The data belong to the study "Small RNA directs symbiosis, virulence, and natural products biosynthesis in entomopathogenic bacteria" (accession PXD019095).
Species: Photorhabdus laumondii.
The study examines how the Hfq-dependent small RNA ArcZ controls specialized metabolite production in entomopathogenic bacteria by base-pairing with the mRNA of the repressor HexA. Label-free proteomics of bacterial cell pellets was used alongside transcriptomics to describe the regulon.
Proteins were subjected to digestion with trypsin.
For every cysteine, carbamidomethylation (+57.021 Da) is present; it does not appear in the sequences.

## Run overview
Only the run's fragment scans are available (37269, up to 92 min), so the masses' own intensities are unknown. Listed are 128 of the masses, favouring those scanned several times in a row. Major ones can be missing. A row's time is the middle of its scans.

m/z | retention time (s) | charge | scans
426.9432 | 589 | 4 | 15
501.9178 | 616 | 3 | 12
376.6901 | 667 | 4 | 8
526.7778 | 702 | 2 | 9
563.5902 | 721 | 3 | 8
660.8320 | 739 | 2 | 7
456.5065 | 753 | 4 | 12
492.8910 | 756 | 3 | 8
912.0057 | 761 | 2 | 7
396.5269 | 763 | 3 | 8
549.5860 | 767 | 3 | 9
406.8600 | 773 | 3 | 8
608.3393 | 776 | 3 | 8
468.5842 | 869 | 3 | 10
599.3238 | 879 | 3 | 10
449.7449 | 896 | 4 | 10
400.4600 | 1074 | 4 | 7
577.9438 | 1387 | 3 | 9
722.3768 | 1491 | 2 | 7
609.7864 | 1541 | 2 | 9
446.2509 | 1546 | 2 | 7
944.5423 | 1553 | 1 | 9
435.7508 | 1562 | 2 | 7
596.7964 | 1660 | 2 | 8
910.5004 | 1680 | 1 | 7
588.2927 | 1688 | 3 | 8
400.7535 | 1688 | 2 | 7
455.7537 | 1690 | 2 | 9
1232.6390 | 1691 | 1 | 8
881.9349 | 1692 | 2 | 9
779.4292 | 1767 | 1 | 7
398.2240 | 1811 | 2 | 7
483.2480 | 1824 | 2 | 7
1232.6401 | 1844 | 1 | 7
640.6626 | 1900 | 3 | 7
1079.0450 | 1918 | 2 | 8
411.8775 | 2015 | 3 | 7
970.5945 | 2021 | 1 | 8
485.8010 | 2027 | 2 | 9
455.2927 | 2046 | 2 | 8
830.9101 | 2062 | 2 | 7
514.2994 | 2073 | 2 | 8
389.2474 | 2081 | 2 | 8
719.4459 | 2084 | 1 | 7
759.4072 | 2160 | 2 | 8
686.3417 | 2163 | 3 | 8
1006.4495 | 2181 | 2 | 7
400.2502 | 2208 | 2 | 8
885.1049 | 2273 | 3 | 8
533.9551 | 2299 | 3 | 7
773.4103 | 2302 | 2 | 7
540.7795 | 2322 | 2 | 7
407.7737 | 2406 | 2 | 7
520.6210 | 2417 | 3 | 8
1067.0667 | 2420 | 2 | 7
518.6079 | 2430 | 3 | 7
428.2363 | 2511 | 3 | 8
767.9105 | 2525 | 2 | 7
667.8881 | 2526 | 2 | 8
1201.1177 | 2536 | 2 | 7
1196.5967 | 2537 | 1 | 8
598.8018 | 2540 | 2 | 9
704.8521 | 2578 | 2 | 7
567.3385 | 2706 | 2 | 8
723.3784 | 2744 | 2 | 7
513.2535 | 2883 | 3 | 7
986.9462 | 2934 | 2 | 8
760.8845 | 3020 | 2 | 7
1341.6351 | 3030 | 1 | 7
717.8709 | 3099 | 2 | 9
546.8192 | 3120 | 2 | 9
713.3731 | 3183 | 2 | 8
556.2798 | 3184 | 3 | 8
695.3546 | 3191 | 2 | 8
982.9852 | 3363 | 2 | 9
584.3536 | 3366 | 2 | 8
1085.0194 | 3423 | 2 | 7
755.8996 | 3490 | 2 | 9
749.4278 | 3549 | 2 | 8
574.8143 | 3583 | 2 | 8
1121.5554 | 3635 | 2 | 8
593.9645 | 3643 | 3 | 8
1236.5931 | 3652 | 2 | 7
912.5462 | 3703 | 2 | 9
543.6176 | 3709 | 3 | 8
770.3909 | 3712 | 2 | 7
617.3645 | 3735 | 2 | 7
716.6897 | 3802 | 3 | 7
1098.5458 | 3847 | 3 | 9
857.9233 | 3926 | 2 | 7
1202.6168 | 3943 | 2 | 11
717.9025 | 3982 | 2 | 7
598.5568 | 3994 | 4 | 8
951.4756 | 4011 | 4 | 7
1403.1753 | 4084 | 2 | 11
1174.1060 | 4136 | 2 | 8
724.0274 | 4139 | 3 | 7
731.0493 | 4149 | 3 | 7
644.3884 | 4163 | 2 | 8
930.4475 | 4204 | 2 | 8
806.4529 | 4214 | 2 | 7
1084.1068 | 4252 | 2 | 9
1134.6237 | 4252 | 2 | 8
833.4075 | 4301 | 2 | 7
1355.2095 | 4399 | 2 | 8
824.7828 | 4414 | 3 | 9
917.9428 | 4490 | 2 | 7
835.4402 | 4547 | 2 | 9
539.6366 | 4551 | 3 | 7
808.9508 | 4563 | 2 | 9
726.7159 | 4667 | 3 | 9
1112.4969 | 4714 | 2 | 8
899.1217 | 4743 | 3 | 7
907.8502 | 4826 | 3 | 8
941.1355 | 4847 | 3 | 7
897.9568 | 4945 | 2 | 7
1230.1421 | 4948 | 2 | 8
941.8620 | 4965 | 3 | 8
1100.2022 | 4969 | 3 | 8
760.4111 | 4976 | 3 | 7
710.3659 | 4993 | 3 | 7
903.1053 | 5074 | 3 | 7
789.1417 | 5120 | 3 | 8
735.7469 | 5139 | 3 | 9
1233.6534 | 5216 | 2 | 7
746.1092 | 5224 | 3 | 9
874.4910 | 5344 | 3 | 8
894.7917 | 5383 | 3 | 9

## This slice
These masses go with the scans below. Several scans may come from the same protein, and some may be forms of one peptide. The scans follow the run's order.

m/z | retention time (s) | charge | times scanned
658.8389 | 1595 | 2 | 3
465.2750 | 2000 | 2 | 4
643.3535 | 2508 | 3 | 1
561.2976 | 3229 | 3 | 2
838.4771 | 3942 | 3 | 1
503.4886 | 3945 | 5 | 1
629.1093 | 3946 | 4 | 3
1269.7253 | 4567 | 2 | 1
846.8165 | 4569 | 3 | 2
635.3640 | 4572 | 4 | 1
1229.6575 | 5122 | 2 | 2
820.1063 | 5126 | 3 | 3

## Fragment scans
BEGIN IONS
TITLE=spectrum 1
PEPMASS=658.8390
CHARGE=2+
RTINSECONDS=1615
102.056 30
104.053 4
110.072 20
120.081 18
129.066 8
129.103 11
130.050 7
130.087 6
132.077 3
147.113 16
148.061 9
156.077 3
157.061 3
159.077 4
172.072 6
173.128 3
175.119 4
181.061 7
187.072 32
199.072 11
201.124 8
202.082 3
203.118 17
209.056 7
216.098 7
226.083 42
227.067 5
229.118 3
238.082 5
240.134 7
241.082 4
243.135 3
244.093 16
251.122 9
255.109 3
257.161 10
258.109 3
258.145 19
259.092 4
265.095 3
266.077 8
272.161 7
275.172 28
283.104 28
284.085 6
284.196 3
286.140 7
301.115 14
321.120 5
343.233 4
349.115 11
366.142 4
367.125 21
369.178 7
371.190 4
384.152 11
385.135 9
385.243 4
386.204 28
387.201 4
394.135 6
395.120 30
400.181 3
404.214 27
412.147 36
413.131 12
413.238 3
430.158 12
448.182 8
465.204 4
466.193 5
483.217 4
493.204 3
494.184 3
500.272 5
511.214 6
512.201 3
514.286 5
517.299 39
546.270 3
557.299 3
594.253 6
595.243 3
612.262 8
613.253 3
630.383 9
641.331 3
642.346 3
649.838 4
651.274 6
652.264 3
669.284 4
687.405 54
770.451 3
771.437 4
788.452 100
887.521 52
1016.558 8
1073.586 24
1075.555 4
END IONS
Peptide candidates:
  ENGEVTGIIEQK (prob. 99%)
Peaks accounted for: 102.056 is a1+; 129.103 is y1-H2O+; 130.087 is y1-NH3+; 147.113 is y1+; 159.077 is TG internal; 172.072 is NG internal; 173.128 is VT-CO internal; 187.072 is GE internal; 201.124 is VT internal; 216.098 is a2+; 226.083 is b2-H2O+; 227.067 is b2-NH3+; 229.118 is EV internal; 243.135 is IE internal; 244.093 is b2+; 257.161 is y2-H2O+; 258.109 is EQ internal; 258.145 is y2-NH3+; 272.161 is TGI internal; 275.172 is y2+; 283.104 is b3-H2O+; 284.085 is b3-NH3+; 284.196 is GII internal; 286.140 is GEV internal; 301.115 is b3+; 371.190 is IEQ internal; 385.243 is TGII internal; 386.204 is y3-H2O+; 387.201 is y3-H2O+ iso1; 400.181 is NGEV internal; 404.214 is y3+; 412.147 is b4-H2O+; 413.131 is b4-NH3+; 413.238 is GIIE internal; 430.158 is b4+; 500.272 is y4-NH3+; 511.214 is b5-H2O+; 512.201 is b5-NH3+; 517.299 is y4+; 612.262 is b6-H2O+; 613.253 is b6-NH3+; 630.383 is y5+; 649.838 is prec-H2O++; 669.284 is b7-H2O+; 687.405 is y6+; 788.452 is y7+; 887.521 is y8+; 1016.558 is y9+; 1073.586 is y10+

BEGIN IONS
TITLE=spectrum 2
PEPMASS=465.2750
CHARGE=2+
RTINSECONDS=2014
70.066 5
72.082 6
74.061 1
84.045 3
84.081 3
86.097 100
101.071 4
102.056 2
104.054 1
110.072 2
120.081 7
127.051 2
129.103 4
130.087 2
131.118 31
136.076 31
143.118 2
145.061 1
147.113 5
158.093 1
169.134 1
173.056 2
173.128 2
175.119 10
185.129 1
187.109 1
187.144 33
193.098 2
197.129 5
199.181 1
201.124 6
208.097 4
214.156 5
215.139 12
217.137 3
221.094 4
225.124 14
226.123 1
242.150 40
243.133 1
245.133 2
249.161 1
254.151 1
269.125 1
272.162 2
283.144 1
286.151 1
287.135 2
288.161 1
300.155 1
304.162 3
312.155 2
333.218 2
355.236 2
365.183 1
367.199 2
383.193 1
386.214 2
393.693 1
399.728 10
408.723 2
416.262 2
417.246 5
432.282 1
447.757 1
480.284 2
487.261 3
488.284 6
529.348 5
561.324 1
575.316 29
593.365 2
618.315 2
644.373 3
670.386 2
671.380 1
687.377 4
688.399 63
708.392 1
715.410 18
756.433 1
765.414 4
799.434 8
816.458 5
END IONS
Peptide candidates:
  LQLSALER (prob. 99%)
Peaks accounted for: 84.045 is imm. E-H2O; 86.097 is imm. L/I; 101.071 is imm. Q; 102.056 is imm. E; 158.093 is y1-NH3+; 173.128 is LS-CO internal; 175.119 is y1+; 185.129 is AL internal; 201.124 is LS internal; 214.156 is a2+; 215.139 is LE-CO internal; 225.124 is b2-NH3+; 226.123 is b2-NH3+ iso1; 242.150 is b2+; 243.133 is LE internal; 254.151 is LSA-H2O internal; 272.162 is LSA internal; 286.151 is y2-H2O+; 287.135 is y2-NH3+; 288.161 is y5++; 304.162 is y2+; 355.236 is b3+; 399.728 is y7-H2O++; 417.246 is y3+; 488.284 is y4+; 575.316 is y5+; 670.386 is y6-H2O+; 671.380 is y6-NH3+; 688.399 is y6+; 799.434 is y7-NH3+; 816.458 is y7+
Another precursor seems to contribute: GDYLLGYK/2 at m/z 464.74, with 147.113 is y1+; 173.056 is b2+; 367.199 is y3+; 480.284 is y4+; 593.365 is y5+; 756.433 is y6+

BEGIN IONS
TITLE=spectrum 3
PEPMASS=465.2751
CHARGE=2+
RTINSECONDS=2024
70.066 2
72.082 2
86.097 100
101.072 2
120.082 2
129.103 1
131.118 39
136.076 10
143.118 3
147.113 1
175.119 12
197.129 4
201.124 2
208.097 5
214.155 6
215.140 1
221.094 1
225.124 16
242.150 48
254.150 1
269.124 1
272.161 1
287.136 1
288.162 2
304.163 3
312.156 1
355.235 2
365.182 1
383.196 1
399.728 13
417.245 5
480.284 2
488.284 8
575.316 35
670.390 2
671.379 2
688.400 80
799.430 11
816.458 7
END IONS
Same precursor as scan 2 and at about the same time. Shared peaks include scan 2's y1+, y2+, y3+, y4+, y5+, y5++, y6+ and y7+.
Peptide candidates:
  LQLSALER (prob. 99%)
Peaks accounted for: 86.097 is imm. L/I; 101.072 is imm. Q; 175.119 is y1+; 201.124 is LS internal; 214.155 is a2+; 225.124 is b2-NH3+; 242.150 is b2+; 254.150 is LSA-H2O internal; 272.161 is LSA internal; 287.136 is y2-NH3+; 288.162 is y5++; 304.163 is y2+; 355.235 is b3+; 399.728 is y7-H2O++; 417.245 is y3+; 488.284 is y4+; 575.316 is y5+; 670.390 is y6-H2O+; 671.379 is y6-NH3+; 688.400 is y6+; 799.430 is y7-NH3+; 816.458 is y7+

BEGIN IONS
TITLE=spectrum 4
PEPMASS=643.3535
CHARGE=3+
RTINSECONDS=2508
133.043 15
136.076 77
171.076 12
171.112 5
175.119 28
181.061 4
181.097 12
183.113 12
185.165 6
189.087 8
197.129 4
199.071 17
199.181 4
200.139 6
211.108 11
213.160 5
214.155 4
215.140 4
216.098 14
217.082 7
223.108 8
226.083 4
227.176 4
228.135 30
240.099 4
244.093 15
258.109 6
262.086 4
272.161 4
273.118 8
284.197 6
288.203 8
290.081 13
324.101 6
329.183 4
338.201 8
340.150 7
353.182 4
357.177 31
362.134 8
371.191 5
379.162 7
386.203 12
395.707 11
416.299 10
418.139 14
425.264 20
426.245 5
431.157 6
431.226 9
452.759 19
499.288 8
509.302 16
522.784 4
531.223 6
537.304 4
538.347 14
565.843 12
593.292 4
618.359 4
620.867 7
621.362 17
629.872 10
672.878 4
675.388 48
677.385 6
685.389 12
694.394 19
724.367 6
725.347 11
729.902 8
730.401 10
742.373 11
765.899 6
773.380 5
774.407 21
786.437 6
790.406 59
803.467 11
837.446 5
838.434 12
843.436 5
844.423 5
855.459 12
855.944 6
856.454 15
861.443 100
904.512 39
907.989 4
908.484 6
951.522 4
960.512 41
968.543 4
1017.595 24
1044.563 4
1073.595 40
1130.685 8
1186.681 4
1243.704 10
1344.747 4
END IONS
Peptide candidates:
  INEINTGILVAN[Deamidated]GSDLKR (prob. 99%)
Peaks accounted for: 171.112 is GI internal; 175.119 is y1+; 185.165 is LV-CO internal; 199.181 is IL-CO internal; 200.139 is a2+; 211.108 is b2-NH3+; 213.160 is LV internal; 216.098 is NT internal; 226.083 is NE-H2O internal; 227.176 is IL internal; 228.135 is b2+; 244.093 is NE internal; 272.161 is TGI internal; 273.118 is NTG internal; 284.197 is GIL internal; 329.183 is a3+; 340.150 is b3-NH3+; 357.177 is b3+; 386.203 is INTG internal; 395.707 is y7++; 416.299 is y3+; 431.226 is y8++; 537.304 is y10++; 618.359 is y5+; 672.878 is y13++; 724.367 is b7-H2O+; 725.347 is b7-NH3+; 729.902 is y14++; 730.401 is y14++ iso1; 742.373 is b7+; 773.380 is y7-NH3+; 786.437 is y15++; 790.406 is y7+; 837.446 is b8-H2O+; 838.434 is b8-NH3+; 843.436 is y8-H2O+; 844.423 is y8-NH3+; 855.459 is b8+; 861.443 is y8+; 907.989 is y17++; 908.484 is y17++ iso1; 951.522 is b9-NH3+; 960.512 is y9+; 968.543 is b9+; 1073.595 is y10+; 1186.681 is y11+; 1243.704 is y12+; 1344.747 is y13+

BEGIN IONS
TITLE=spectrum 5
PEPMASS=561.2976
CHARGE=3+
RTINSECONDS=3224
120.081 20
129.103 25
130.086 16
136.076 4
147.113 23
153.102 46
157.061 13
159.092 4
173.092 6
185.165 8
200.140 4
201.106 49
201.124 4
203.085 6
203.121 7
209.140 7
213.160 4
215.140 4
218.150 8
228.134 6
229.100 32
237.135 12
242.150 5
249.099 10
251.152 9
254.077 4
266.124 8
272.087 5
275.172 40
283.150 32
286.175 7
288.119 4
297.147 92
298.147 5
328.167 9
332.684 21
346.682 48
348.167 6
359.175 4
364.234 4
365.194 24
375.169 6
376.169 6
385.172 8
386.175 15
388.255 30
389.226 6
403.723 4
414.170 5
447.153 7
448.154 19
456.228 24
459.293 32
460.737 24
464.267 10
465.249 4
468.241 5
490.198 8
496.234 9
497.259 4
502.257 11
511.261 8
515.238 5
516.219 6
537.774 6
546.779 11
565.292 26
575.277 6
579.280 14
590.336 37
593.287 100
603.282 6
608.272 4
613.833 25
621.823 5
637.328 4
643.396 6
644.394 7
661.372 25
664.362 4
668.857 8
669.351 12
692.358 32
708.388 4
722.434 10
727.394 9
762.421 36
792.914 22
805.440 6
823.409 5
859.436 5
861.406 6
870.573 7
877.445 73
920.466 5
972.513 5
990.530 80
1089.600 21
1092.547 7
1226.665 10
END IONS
Peptide candidates:
  PMVQHVIDTAMALGAK (prob. 99%)
Peaks accounted for: 129.103 is y1-H2O+; 130.086 is y1-NH3+; 147.113 is y1+; 173.092 is TA internal; 185.165 is VI-CO internal; 200.140 is y2-H2O+; 201.106 is a2+; 201.124 is y2-NH3+; 203.085 is AM internal; 209.140 is HV-CO internal; 213.160 is VI internal; 218.150 is y2+; 228.134 is VQ internal; 229.100 is b2+; 237.135 is HV internal; 242.150 is ALG internal; 266.124 is QH internal; 275.172 is y3+; 288.119 is DTA internal; 297.147 is b5++; 328.167 is b3+; 346.682 is b6++; 359.175 is MVQ internal; 365.194 is VQH internal; 375.169 is TAMA internal; 388.255 is y4+; 456.228 is b4+; 459.293 is y5+; 460.737 is b8++; 464.267 is VQHV internal; 465.249 is HVID internal; 496.234 is MVQH internal; 502.257 is b9-H2O++; 511.261 is b9++; 537.774 is b10-H2O++; 546.779 is b10++; 565.292 is a5+; 575.277 is b5-H2O+; 590.336 is y6+; 593.287 is b5+; 613.833 is y12++; 661.372 is y7+; 664.362 is a6+; 668.857 is y13-H2O++; 669.351 is y13-NH3++; 692.358 is b6+; 727.394 is y14++; 762.421 is y8+; 792.914 is y15++; 805.440 is b7+; 859.436 is y9-H2O+; 877.445 is y9+; 920.466 is b8+; 972.513 is y10-H2O+; 990.530 is y10+; 1089.600 is y11+; 1092.547 is b10+; 1226.665 is y12+

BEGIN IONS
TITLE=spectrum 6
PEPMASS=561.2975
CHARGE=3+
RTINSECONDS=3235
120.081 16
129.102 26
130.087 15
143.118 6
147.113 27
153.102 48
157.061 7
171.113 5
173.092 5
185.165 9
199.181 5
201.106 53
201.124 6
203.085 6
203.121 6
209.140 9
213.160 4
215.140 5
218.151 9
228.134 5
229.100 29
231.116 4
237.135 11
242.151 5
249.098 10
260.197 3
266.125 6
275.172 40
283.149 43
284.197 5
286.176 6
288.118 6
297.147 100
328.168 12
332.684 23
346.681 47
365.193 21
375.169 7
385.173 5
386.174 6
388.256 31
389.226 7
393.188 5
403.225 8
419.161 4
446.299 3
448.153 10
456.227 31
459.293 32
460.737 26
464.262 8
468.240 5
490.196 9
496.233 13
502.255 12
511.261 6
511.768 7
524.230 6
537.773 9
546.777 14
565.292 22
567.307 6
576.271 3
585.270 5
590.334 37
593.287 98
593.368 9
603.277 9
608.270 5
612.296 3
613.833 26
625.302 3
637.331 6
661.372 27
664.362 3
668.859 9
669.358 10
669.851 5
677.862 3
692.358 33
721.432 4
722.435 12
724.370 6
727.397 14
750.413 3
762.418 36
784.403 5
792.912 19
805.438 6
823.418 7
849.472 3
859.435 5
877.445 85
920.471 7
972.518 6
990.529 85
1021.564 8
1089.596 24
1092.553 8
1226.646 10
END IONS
Same precursor as scan 5 and at about the same time. Shared peaks include scan 5's y8+, y9+, y10+, y11+, y12+, y12++, y14++ and y15++.
Peptide candidates:
  PMVQHVIDTAMALGAK (prob. 99%)
Peaks accounted for: 129.102 is y1-H2O+; 130.087 is y1-NH3+; 143.118 is LG-CO internal; 147.113 is y1+; 171.113 is LG internal; 173.092 is TA internal; 185.165 is VI-CO internal; 201.106 is a2+; 201.124 is y2-NH3+; 203.085 is AM internal; 203.121 is MV-CO internal; 209.140 is HV-CO internal; 213.160 is VI internal; 218.151 is y2+; 228.134 is VQ internal; 229.100 is b2+; 231.116 is MV internal; 237.135 is HV internal; 242.151 is ALG internal; 266.125 is QH internal; 275.172 is y3+; 288.118 is DTA internal; 297.147 is b5++; 328.168 is b3+; 346.681 is b6++; 365.193 is VQH internal; 375.169 is TAMA internal; 388.256 is y4+; 403.225 is b7++; 419.161 is DTAM internal; 456.227 is b4+; 459.293 is y5+; 460.737 is b8++; 464.262 is VQHV internal; 496.233 is MVQH internal; 502.255 is b9-H2O++; 511.261 is b9++; 511.768 is b9++ iso1; 537.773 is b10-H2O++; 546.777 is b10++; 565.292 is a5+; 590.334 is y6+; 593.287 is b5+; 612.296 is b11++; 613.833 is y12++; 661.372 is y7+; 664.362 is a6+; 668.859 is y13-H2O++; 669.358 is y13-H2O++ iso1; 669.851 is y13-H2O++ iso2; 677.862 is y13++; 692.358 is b6+; 727.397 is y14++; 762.418 is y8+; 784.403 is y15-NH3++; 792.912 is y15++; 805.438 is b7+; 859.435 is y9-H2O+; 877.445 is y9+; 920.471 is b8+; 972.518 is y10-H2O+; 990.529 is y10+; 1089.596 is y11+; 1092.553 is b10+; 1226.646 is y12+

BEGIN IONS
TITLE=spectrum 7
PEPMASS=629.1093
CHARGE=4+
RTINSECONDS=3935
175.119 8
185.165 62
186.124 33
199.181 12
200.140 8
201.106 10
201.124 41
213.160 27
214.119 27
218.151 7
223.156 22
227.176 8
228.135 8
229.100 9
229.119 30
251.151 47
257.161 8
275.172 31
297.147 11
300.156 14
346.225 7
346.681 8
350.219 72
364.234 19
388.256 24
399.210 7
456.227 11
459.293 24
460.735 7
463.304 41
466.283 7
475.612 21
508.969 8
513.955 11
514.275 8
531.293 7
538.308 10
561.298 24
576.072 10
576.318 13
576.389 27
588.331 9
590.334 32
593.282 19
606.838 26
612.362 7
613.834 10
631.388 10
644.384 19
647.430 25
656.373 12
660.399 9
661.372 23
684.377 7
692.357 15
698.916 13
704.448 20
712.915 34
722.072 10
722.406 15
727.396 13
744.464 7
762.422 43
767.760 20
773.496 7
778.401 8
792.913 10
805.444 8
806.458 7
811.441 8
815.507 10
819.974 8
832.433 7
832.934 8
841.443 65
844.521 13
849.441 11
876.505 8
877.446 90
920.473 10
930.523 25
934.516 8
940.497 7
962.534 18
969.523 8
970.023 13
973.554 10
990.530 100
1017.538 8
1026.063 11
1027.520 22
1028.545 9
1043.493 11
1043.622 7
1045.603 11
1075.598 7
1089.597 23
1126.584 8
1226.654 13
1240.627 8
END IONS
Compared with scan 5, the neutral mass is about 831.54 Da heavier. The peaks in common include scan 5's y8+, y9+, y10+, y11+, y12+, y12++, y14++ and y15++. Moved by the same mass, divided by the ion's charge: that scan's b5++ to 712.915 (b13++ here), b8++ to 876.505 (b16++ here).
Peptide candidates:
  VLHLLAGKPMVQHVIDTAMALGAK (prob. 99%)
Peaks accounted for: 185.165 is a2+; 186.124 is GK internal; 199.181 is LL-CO internal; 200.140 is y2-H2O+; 201.106 is PM-CO internal; 201.124 is y2-NH3+; 213.160 is b2+; 218.151 is y2+; 223.156 is LH-CO internal; 227.176 is LL internal; 228.135 is VQ internal; 229.100 is PM internal; 229.119 is ID internal; 251.151 is LH internal; 257.161 is y3-H2O+; 275.172 is y3+; 350.219 is b3+; 364.234 is LHL internal; 388.256 is y4+; 456.227 is PMVQ internal; 459.293 is y5+; 463.304 is b4+; 475.612 is b13+++; 561.298 is y16+++; 576.072 is y22++++; 576.318 is y22++++ iso1; 576.389 is b5+; 590.334 is y6+; 593.282 is PMVQH internal; 613.834 is y12++; 644.384 is b12++; 647.430 is b6+; 661.372 is y7+; 684.377 is y20+++; 692.357 is PMVQHV internal; 704.448 is b7+; 712.915 is b13++; 722.072 is y21+++; 722.406 is y21+++ iso1; 727.396 is y14++; 762.422 is y8+; 767.760 is y22+++; 792.913 is y15++; 832.433 is y16-H2O++; 832.934 is y16-NH3++; 841.443 is y16++; 876.505 is b16++; 877.446 is y9+; 969.523 is y19++; 970.023 is y19++ iso1; 990.530 is y10+; 1026.063 is y20++; 1089.597 is y11+; 1226.654 is y12+

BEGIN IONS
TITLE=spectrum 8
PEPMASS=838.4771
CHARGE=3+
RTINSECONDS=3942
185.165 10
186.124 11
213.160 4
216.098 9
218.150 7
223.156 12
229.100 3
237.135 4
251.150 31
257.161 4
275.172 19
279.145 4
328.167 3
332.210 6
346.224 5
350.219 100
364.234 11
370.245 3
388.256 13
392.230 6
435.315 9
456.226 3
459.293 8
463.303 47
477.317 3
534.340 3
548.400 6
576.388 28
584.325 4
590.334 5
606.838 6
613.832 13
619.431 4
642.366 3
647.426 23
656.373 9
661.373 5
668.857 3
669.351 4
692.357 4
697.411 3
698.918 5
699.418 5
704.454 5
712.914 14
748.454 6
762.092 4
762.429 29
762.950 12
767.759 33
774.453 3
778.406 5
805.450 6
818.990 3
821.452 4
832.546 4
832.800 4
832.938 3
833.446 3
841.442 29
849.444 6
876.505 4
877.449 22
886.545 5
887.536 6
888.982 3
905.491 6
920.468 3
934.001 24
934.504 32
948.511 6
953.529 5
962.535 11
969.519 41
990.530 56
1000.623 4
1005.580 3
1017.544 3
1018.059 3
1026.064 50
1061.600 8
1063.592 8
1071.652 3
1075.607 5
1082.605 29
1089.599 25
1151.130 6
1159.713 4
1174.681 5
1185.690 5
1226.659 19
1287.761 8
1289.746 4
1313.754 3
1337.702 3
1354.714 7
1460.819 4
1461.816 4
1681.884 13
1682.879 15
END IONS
The same neutral mass as scan 7, at another charge and at about the same time. The peaks in common include that scan's y10+, y11+, y12+, y12++, y16++, y19++, y20++ and y22+++.
Peptide candidates:
  VLHLLAGKPMVQHVIDTAMALGAK (prob. 99%)
Peaks accounted for: 185.165 is a2+; 186.124 is GK internal; 213.160 is b2+; 218.150 is y2+; 223.156 is LH-CO internal; 229.100 is PM internal; 237.135 is HV internal; 251.150 is LH internal; 257.161 is y3-H2O+; 275.172 is y3+; 328.167 is PMV internal; 332.210 is b3-H2O+; 350.219 is b3+; 364.234 is LHL internal; 370.245 is y4-H2O+; 388.256 is y4+; 435.315 is a4+; 456.226 is PMVQ internal; 459.293 is y5+; 463.303 is b4+; 477.317 is LHLL internal; 548.400 is a5+; 576.388 is b5+; 590.334 is y6+; 613.832 is y12++; 619.431 is a6+; 647.426 is b6+; 661.373 is y7+; 668.857 is y13-H2O++; 669.351 is y13-NH3++; 692.357 is PMVQHV internal; 712.914 is b13++; 767.759 is y22+++; 805.450 is y23+++; 818.990 is b15++; 832.546 is b8+; 832.800 is prec-NH3+++; 841.442 is y16++; 876.505 is b16++; 877.449 is y9+; 905.491 is y17++; 934.001 is y18++; 934.504 is y18++ iso1; 969.519 is y19++; 990.530 is y10+; 1017.544 is y20-NH3++; 1018.059 is y20-NH3++ iso1; 1026.064 is y20++; 1063.592 is b20++; 1082.605 is y21++; 1089.599 is y11+; 1151.130 is y22++; 1159.713 is b11+; 1226.659 is y12+; 1287.761 is b12+; 1337.702 is y13-NH3+; 1354.714 is y13+; 1681.884 is y16+; 1682.879 is y16+ iso1

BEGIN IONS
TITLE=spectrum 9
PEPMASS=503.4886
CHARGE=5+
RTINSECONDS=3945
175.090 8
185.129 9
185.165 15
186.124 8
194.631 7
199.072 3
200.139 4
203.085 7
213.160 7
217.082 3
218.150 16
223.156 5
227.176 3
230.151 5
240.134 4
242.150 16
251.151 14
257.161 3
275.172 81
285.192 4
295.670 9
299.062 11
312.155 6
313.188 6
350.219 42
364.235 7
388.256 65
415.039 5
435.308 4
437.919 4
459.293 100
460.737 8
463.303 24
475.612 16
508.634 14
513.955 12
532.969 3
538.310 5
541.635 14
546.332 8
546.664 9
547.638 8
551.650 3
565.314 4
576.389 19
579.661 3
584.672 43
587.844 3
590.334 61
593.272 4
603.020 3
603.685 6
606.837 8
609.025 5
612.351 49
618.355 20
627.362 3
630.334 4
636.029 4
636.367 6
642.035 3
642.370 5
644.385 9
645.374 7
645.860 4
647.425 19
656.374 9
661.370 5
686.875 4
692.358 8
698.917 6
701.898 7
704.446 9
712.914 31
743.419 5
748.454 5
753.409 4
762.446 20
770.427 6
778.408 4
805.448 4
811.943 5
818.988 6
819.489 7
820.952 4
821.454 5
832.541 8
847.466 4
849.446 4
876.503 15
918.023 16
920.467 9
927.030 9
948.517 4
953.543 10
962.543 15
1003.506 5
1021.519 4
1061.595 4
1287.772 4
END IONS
The same neutral mass as scan 7, at another charge and at about the same time. Shared peaks include scan 7's b13+++, b16++, y2+, y3+, y4+, y5+, y6+ and y7+.
Peptide candidates:
  VLHLLAGKPMVQHVIDTAMALGAK (prob. 99%)
Peaks accounted for: 175.090 is AM-CO internal; 185.129 is LA internal; 185.165 is a2+; 186.124 is GK internal; 194.631 is y4++; 199.072 is DT-H2O internal; 200.139 is y2-H2O+; 203.085 is AM internal; 213.160 is b2+; 217.082 is DT internal; 218.150 is y2+; 223.156 is LH-CO internal; 227.176 is LL internal; 230.151 is y5++; 242.150 is LAG internal; 251.151 is LH internal; 257.161 is y3-H2O+; 275.172 is y3+; 295.670 is y6++; 313.188 is ALGA internal; 350.219 is b3+; 364.235 is LHL internal; 388.256 is y4+; 435.308 is a4+; 459.293 is y5+; 463.303 is b4+; 475.612 is b13+++; 508.634 is b14+++; 546.332 is b15+++; 546.664 is b15+++ iso1; 576.389 is b5+; 584.672 is b16+++; 590.334 is y6+; 618.355 is b17+++; 642.035 is b18+++; 642.370 is b18+++ iso1; 644.385 is b12++; 647.425 is b6+; 661.370 is y7+; 692.358 is PMVQHV internal; 704.446 is b7+; 712.914 is b13++; 805.448 is y23+++; 818.988 is b15++; 819.489 is b15++ iso1; 832.541 is b8+; 876.503 is b16++; 918.023 is b17-H2O++; 927.030 is b17++; 953.543 is b18-H2O++; 962.543 is b18++; 1287.772 is b12+

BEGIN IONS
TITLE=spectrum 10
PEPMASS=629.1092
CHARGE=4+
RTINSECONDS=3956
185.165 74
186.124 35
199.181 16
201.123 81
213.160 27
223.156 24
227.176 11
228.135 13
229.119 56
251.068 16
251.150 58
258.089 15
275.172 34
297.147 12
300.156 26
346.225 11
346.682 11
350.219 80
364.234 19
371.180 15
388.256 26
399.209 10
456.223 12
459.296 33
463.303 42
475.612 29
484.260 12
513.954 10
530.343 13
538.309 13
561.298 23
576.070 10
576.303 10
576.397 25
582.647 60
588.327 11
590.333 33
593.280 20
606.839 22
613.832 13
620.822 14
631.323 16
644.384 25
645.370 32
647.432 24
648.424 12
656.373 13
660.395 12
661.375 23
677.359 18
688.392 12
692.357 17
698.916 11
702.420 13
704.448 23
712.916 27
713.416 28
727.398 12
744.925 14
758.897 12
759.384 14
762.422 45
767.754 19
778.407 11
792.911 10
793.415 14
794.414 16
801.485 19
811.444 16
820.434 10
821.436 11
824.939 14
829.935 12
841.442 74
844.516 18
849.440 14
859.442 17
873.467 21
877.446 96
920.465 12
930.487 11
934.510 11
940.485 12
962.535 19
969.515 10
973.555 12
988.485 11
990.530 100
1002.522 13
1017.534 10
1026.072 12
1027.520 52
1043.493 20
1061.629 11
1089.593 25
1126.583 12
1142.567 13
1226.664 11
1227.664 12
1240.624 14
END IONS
Same precursor as scan 7 and at about the same time. The peaks in common include scan 7's y14++, y15++, y16++, y16+++, y19++, y20++, y22+++ and y22++++.
Peptide candidates:
  VLHLLAGKPMVQHVIDTAMALGAK (prob. 99%)
Peaks accounted for: 185.165 is a2+; 186.124 is GK internal; 199.181 is LL-CO internal; 201.123 is y2-NH3+; 213.160 is b2+; 223.156 is LH-CO internal; 227.176 is LL internal; 228.135 is VQ internal; 229.119 is ID internal; 251.150 is LH internal; 275.172 is y3+; 350.219 is b3+; 364.234 is LHL internal; 388.256 is y4+; 456.223 is PMVQ internal; 459.296 is y5+; 463.303 is b4+; 475.612 is b13+++; 561.298 is y16+++; 576.070 is y22++++; 576.397 is b5+; 590.333 is y6+; 593.280 is PMVQH internal; 613.832 is y12++; 644.384 is b12++; 647.432 is b6+; 648.424 is b6+ iso1; 661.375 is y7+; 692.357 is PMVQHV internal; 704.448 is b7+; 712.916 is b13++; 713.416 is b13++ iso1; 727.398 is y14++; 762.422 is y8+; 767.754 is y22+++; 792.911 is y15++; 793.415 is y15++ iso1; 841.442 is y16++; 859.442 is y9-H2O+; 877.446 is y9+; 962.535 is b18++; 969.515 is y19++; 990.530 is y10+; 1017.534 is y20-NH3++; 1026.072 is y20++; 1089.593 is y11+; 1226.664 is y12+; 1227.664 is y12+ iso1

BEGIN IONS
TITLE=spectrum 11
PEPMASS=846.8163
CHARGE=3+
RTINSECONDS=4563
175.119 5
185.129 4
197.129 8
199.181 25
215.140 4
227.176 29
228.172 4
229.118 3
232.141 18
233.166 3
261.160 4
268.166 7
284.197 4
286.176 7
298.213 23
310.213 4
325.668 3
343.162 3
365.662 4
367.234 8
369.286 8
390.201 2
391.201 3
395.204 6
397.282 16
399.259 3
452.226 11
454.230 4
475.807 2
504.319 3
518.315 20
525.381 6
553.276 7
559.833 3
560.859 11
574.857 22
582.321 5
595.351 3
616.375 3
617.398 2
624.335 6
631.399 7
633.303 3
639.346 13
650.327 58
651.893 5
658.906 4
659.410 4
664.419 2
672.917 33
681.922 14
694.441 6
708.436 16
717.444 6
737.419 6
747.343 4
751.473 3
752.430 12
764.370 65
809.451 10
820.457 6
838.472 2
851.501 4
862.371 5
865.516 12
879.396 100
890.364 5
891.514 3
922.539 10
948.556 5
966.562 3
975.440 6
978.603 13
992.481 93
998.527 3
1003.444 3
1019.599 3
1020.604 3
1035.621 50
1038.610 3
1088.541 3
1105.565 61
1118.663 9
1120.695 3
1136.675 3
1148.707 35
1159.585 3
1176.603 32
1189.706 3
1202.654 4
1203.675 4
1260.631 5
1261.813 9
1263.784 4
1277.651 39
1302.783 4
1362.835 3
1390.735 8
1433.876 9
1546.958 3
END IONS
Peptide candidates:
  LLAVKPEGGIGLLTAILDNPTGYGR (prob. 99%)
Peaks accounted for: 175.119 is y1+; 185.129 is LA internal; 197.129 is LT-H2O internal; 199.181 is a2+; 215.140 is LT internal; 227.176 is b2+; 228.172 is VK internal; 229.118 is LD internal; 232.141 is y2+; 268.166 is LTA-H2O internal; 284.197 is LAV internal; 286.176 is LTA internal; 298.213 is b3+; 325.668 is y6++; 343.162 is LDN internal; 367.234 is b7-H2O++; 369.286 is a4+; 395.204 is y3+; 397.282 is b4+; 399.259 is LLTA internal; 452.226 is y4+; 454.230 is PEGGI internal; 518.315 is b11++; 525.381 is b5+; 553.276 is y5+; 574.857 is b12++; 631.399 is b13++; 633.303 is y6-NH3+; 650.327 is y6+; 672.917 is b14-H2O++; 681.922 is b14++; 708.436 is b15-H2O++; 717.444 is b15++; 747.343 is y7-NH3+; 751.473 is b7+; 764.370 is y7+; 862.371 is y8-NH3+; 865.516 is b9+; 879.396 is y8+; 978.603 is b10+; 992.481 is y9+; 998.527 is y20-H2O++; 1035.621 is b11+; 1088.541 is y10-NH3+; 1105.565 is y10+; 1120.695 is a12+; 1148.707 is b12+; 1159.585 is y11-NH3+; 1176.603 is y11+; 1260.631 is y12-NH3+; 1277.651 is y12+; 1362.835 is b14+; 1390.735 is y13+; 1433.876 is b15+; 1546.958 is b16+

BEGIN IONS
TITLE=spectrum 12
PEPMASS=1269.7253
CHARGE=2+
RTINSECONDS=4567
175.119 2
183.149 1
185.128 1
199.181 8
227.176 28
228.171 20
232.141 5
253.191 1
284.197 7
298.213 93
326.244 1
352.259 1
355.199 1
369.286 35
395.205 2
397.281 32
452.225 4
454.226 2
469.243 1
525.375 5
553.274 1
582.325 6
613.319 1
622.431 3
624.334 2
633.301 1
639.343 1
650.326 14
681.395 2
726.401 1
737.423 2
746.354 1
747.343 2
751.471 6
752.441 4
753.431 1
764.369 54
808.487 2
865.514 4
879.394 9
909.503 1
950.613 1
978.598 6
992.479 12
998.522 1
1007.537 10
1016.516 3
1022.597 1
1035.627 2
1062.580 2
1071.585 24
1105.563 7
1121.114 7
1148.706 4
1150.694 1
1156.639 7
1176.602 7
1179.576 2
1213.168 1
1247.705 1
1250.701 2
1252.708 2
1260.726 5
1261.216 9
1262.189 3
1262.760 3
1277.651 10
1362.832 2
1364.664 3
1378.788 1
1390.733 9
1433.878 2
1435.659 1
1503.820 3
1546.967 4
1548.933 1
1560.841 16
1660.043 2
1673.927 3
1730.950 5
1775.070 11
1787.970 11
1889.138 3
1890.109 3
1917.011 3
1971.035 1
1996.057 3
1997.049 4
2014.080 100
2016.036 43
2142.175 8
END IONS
Same neutral mass as scan 11, at another charge and at about the same time. The peaks in common include scan 11's y6+, y7+, y8+, y9+, y10+, y11+, y12+ and y13+.
Peptide candidates:
  LLAVKPEGGIGLLTAILDNPTGYGR (prob. 99%)
Peaks accounted for: 175.119 is y1+; 185.128 is LA internal; 199.181 is a2+; 227.176 is b2+; 228.171 is VK internal; 232.141 is y2+; 284.197 is LAV internal; 298.213 is b3+; 355.199 is KPE internal; 369.286 is a4+; 395.205 is y3+; 397.281 is b4+; 452.225 is y4+; 454.226 is PEGGI internal; 525.375 is b5+; 553.274 is y5+; 622.431 is b6+; 633.301 is y6-NH3+; 650.326 is y6+; 746.354 is y7-H2O+; 747.343 is y7-NH3+; 751.471 is b7+; 764.369 is y7+; 808.487 is b8+; 865.514 is b9+; 879.394 is y8+; 950.613 is a10+; 978.598 is b10+; 992.479 is y9+; 998.522 is y20-H2O++; 1007.537 is y20++; 1035.627 is b11+; 1062.580 is y21-H2O++; 1071.585 is y21++; 1105.563 is y10+; 1121.114 is y22++; 1148.706 is b12+; 1156.639 is y23++; 1176.602 is y11+; 1213.168 is y24++; 1260.726 is prec-H2O++; 1261.216 is prec-NH3++; 1277.651 is y12+; 1362.832 is b14+; 1390.733 is y13+; 1433.878 is b15+; 1503.820 is y14+; 1546.967 is b16+; 1560.841 is y15+; 1660.043 is b17+; 1673.927 is y16+; 1730.950 is y17+; 1775.070 is b18+; 1787.970 is y18+; 1917.011 is y19+; 1996.057 is y20-H2O+; 1997.049 is y20-NH3+; 2014.080 is y20+; 2142.175 is y21+

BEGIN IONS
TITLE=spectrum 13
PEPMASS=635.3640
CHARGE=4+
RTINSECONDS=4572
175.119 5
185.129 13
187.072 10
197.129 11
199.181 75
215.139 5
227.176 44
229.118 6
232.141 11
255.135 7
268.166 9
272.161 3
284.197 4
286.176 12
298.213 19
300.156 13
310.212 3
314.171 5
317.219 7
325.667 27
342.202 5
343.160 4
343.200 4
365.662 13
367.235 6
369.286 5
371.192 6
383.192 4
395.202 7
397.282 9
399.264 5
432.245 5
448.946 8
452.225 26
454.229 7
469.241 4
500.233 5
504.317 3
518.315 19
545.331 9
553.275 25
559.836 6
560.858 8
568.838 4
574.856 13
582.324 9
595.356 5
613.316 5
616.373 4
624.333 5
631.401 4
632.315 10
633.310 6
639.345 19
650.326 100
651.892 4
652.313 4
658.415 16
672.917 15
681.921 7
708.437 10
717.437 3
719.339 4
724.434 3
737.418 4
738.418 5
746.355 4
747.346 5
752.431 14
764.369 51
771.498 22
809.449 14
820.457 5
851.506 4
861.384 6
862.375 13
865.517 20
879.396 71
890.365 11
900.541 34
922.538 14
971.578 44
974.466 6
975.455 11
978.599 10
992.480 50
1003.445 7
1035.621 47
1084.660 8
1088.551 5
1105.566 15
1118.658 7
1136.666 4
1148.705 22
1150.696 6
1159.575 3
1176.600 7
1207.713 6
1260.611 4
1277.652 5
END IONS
The same neutral mass as scan 11, at another charge and at about the same time. Recurring here: that scan's y6+, y6++, y7+, y8+, y9+, y10+, y11+ and y12+.
Peptide candidates:
  LLAVKPEGGIGLLTAILDNPTGYGR (prob. 99%)
Peaks accounted for: 175.119 is y1+; 185.129 is LA internal; 187.072 is EG internal; 197.129 is LT-H2O internal; 199.181 is a2+; 215.139 is LT internal; 227.176 is b2+; 229.118 is LD internal; 232.141 is y2+; 268.166 is LTA-H2O internal; 284.197 is LAV internal; 286.176 is LTA internal; 298.213 is b3+; 325.667 is y6++; 342.202 is ILD internal; 343.160 is LDN internal; 367.235 is b7-H2O++; 369.286 is a4+; 395.202 is y3+; 397.282 is b4+; 399.264 is LLTA internal; 452.225 is y4+; 454.229 is PEGGI internal; 518.315 is b11++; 553.275 is y5+; 574.856 is b12++; 631.401 is b13++; 632.315 is y6-H2O+; 633.310 is y6-H2O+ iso1; 650.326 is y6+; 672.917 is b14-H2O++; 681.921 is b14++; 708.437 is b15-H2O++; 717.437 is b15++; 746.355 is y7-H2O+; 747.346 is y7-NH3+; 764.369 is y7+; 861.384 is y8-H2O+; 862.375 is y8-NH3+; 865.517 is b9+; 879.396 is y8+; 974.466 is y9-H2O+; 975.455 is y9-NH3+; 978.599 is b10+; 992.480 is y9+; 1035.621 is b11+; 1105.566 is y10+; 1148.705 is b12+; 1159.575 is y11-NH3+; 1176.600 is y11+; 1277.652 is y12+

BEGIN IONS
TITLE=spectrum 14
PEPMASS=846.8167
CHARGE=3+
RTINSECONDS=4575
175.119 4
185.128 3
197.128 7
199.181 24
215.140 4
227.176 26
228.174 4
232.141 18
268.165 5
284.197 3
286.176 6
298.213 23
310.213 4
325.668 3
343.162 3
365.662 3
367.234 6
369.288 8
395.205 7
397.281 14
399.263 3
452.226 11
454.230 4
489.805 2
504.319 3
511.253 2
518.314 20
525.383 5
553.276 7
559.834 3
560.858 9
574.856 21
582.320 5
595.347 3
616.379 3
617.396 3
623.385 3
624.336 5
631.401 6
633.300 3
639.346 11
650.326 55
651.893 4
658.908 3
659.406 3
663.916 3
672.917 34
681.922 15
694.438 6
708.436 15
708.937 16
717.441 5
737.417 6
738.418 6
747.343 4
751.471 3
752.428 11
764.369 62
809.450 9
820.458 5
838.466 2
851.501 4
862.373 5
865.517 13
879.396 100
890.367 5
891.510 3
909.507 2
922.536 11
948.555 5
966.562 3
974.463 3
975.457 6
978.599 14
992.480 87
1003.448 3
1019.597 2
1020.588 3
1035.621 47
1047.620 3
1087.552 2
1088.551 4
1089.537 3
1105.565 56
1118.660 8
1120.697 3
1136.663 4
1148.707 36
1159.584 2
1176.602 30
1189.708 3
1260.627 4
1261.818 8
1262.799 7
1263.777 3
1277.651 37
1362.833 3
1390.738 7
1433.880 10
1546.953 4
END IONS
The same precursor as scan 11 and at about the same time. The peaks in common include scan 11's y6++, y7+, y8+, y9+, y10+, y11+, y12+ and y13+.
Peptide candidates:
  LLAVKPEGGIGLLTAILDNPTGYGR (prob. 99%)
Peaks accounted for: 175.119 is y1+; 185.128 is LA internal; 197.128 is LT-H2O internal; 199.181 is a2+; 215.140 is LT internal; 227.176 is b2+; 228.174 is VK internal; 232.141 is y2+; 268.165 is LTA-H2O internal; 284.197 is LAV internal; 286.176 is LTA internal; 298.213 is b3+; 325.668 is y6++; 343.162 is LDN internal; 367.234 is b7-H2O++; 369.288 is a4+; 395.205 is y3+; 397.281 is b4+; 399.263 is LLTA internal; 452.226 is y4+; 454.230 is PEGGI internal; 489.805 is b10++; 511.253 is PEGGIG internal; 518.314 is b11++; 553.276 is y5+; 574.856 is b12++; 631.401 is b13++; 633.300 is y6-NH3+; 650.326 is y6+; 672.917 is b14-H2O++; 681.922 is b14++; 708.436 is b15-H2O++; 708.937 is b15-H2O++ iso1; 717.441 is b15++; 747.343 is y7-NH3+; 751.471 is b7+; 764.369 is y7+; 862.373 is y8-NH3+; 865.517 is b9+; 879.396 is y8+; 974.463 is y9-H2O+; 975.457 is y9-NH3+; 978.599 is b10+; 992.480 is y9+; 1035.621 is b11+; 1087.552 is y10-H2O+; 1105.565 is y10+; 1120.697 is a12+; 1148.707 is b12+; 1159.584 is y11-NH3+; 1176.602 is y11+; 1260.627 is y12-NH3+; 1277.651 is y12+; 1362.833 is b14+; 1390.738 is y13+; 1433.880 is b15+; 1546.953 is b16+

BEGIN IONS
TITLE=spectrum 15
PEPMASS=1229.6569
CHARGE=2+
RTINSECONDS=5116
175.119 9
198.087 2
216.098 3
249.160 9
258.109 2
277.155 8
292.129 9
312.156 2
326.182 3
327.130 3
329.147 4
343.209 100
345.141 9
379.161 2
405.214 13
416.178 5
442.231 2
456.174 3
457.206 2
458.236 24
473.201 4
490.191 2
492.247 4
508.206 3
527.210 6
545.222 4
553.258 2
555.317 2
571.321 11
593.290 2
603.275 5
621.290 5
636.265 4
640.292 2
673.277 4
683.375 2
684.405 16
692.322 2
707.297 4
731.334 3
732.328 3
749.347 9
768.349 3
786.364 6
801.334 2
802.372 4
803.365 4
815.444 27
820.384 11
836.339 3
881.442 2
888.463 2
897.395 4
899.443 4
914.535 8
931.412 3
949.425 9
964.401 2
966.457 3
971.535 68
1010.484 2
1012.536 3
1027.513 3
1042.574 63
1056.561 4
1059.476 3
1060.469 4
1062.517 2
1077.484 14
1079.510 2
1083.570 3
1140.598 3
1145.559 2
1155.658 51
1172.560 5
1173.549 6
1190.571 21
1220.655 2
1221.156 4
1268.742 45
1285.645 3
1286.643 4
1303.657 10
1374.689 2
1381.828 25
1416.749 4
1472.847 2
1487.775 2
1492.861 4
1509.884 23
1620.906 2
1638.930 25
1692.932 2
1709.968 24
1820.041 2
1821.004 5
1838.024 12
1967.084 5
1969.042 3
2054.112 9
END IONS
Peptide candidates:
  IYQSEQAEQLLLAGVMLLDPAR (prob. 99%)
Peaks accounted for: 175.119 is y1+; 198.087 is QS-H2O internal; 216.098 is QS internal; 249.160 is a2+; 258.109 is EQ internal; 277.155 is b2+; 292.129 is YQ internal; 326.182 is y3-NH3+; 327.130 is QSE-H2O internal; 329.147 is EQA internal; 343.209 is y3+; 345.141 is QSE internal; 379.161 is YQS internal; 405.214 is b3+; 416.178 is SEQA internal; 442.231 is AEQL internal; 457.206 is QAEQ internal; 458.236 is y4+; 473.201 is QSEQ internal; 492.247 is b4+; 508.206 is YQSE internal; 571.321 is y5+; 593.290 is a5+; 603.275 is b5-H2O+; 621.290 is b5+; 684.405 is y6+; 731.334 is b6-H2O+; 732.328 is b6-NH3+; 749.347 is b6+; 802.372 is b7-H2O+; 803.365 is b7-NH3+; 815.444 is y7+; 820.384 is b7+; 931.412 is b8-H2O+; 949.425 is b8+; 971.535 is y9+; 1042.574 is y10+; 1059.476 is b9-H2O+; 1060.469 is b9-NH3+; 1077.484 is b9+; 1155.658 is y11+; 1172.560 is b10-H2O+; 1173.549 is b10-NH3+; 1190.571 is b10+; 1220.655 is prec-H2O++; 1221.156 is prec-H2O++ iso1; 1268.742 is y12+; 1285.645 is b11-H2O+; 1286.643 is b11-H2O+ iso1; 1303.657 is b11+; 1381.828 is y13+; 1416.749 is b12+; 1487.775 is b13+; 1492.861 is y14-NH3+; 1509.884 is y14+; 1620.906 is y15-H2O+; 1638.930 is y15+; 1692.932 is y16-NH3+; 1709.968 is y16+; 1821.004 is y17-NH3+; 1838.024 is y17+; 2054.112 is y19+

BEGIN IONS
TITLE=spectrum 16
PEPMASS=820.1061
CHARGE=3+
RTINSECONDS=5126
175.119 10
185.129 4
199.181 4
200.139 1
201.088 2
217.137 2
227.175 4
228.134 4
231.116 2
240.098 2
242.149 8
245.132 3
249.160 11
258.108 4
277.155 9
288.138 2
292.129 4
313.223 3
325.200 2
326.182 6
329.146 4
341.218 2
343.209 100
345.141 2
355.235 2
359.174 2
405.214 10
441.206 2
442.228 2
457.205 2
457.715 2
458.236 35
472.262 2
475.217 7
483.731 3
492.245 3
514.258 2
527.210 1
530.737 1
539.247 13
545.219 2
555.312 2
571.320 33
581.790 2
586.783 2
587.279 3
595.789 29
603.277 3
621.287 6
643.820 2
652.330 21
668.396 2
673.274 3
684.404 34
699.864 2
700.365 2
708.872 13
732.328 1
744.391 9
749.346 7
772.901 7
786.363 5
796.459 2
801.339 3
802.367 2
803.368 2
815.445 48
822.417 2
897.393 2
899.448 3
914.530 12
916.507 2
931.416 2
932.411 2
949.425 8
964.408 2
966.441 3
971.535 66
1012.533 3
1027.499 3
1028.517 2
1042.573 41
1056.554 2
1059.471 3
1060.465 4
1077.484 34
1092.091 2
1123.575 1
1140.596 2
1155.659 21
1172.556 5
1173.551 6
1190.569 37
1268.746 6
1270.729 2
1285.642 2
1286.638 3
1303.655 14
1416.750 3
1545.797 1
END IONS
Same neutral mass as scan 15, in a different charge state and at about the same time. Shared peaks include scan 15's y4+, y5+, y6+, y7+, y9+, y10+, y11+ and y12+.
Peptide candidates:
  IYQSEQAEQLLLAGVMLLDPAR (prob. 99%)
Peaks accounted for: 175.119 is y1+; 185.129 is LA internal; 199.181 is LL-CO internal; 201.088 is AE internal; 217.137 is ML-CO internal; 227.175 is LL internal; 228.134 is AGV internal; 231.116 is VM internal; 240.098 is EQ-H2O internal; 242.149 is QL internal; 245.132 is ML internal; 249.160 is a2+; 258.108 is EQ internal; 277.155 is b2+; 288.138 is GVM internal; 292.129 is YQ internal; 325.200 is y3-H2O+; 326.182 is y3-NH3+; 329.146 is EQA internal; 341.218 is LAGV internal; 343.209 is y3+; 345.141 is QSE internal; 355.235 is QLL internal; 359.174 is AGVM internal; 405.214 is b3+; 441.206 is y4-NH3+; 442.228 is AEQL internal; 457.205 is QAEQ internal; 458.236 is y4+; 475.217 is b4-NH3+; 492.245 is b4+; 571.320 is y5+; 603.277 is b5-H2O+; 621.287 is b5+; 684.404 is y6+; 749.346 is b6+; 802.367 is b7-H2O+; 815.445 is y7+; 931.416 is b8-H2O+; 932.411 is b8-H2O+ iso1; 949.425 is b8+; 971.535 is y9+; 1042.573 is y10+; 1059.471 is b9-H2O+; 1060.465 is b9-NH3+; 1077.484 is b9+; 1155.659 is y11+; 1172.556 is b10-H2O+; 1173.551 is b10-NH3+; 1190.569 is b10+; 1268.746 is y12+; 1285.642 is b11-H2O+; 1286.638 is b11-NH3+; 1303.655 is b11+; 1416.750 is b12+

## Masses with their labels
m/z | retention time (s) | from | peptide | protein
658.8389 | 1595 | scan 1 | ENGEVTGIIEQK | glmU
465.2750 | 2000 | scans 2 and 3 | LQLSALER | glmU
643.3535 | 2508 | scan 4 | INEINTGILVAN[Deamidated]GSDLKR | glmU
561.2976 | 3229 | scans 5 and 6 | PMVQHVIDTAMALGAK | glmU
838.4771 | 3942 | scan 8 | VLHLLAGKPMVQHVIDTAMALGAK | glmU
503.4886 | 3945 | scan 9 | VLHLLAGKPMVQHVIDTAMALGAK | glmU
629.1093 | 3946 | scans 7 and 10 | VLHLLAGKPMVQHVIDTAMALGAK | glmU
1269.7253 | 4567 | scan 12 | LLAVKPEGGIGLLTAILDNPTGYGR | glmU
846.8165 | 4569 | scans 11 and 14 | LLAVKPEGGIGLLTAILDNPTGYGR | glmU
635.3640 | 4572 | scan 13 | LLAVKPEGGIGLLTAILDNPTGYGR | glmU
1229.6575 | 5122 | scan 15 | IYQSEQAEQLLLAGVMLLDPAR | glmU
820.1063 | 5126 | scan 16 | IYQSEQAEQLLLAGVMLLDPAR | glmU

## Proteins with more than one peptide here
- Scans 1, 2, 3, 4, 5, 6, 7, 8, 9, 10, 11, 12, 13, 14, 15 and 16: 7 peptides of Bifunctional protein GlmU (glmU, Q7NA96). These scans cover residues 26-49, 117-141, 145-156, 165-182 and 230-259 of its 457 residues.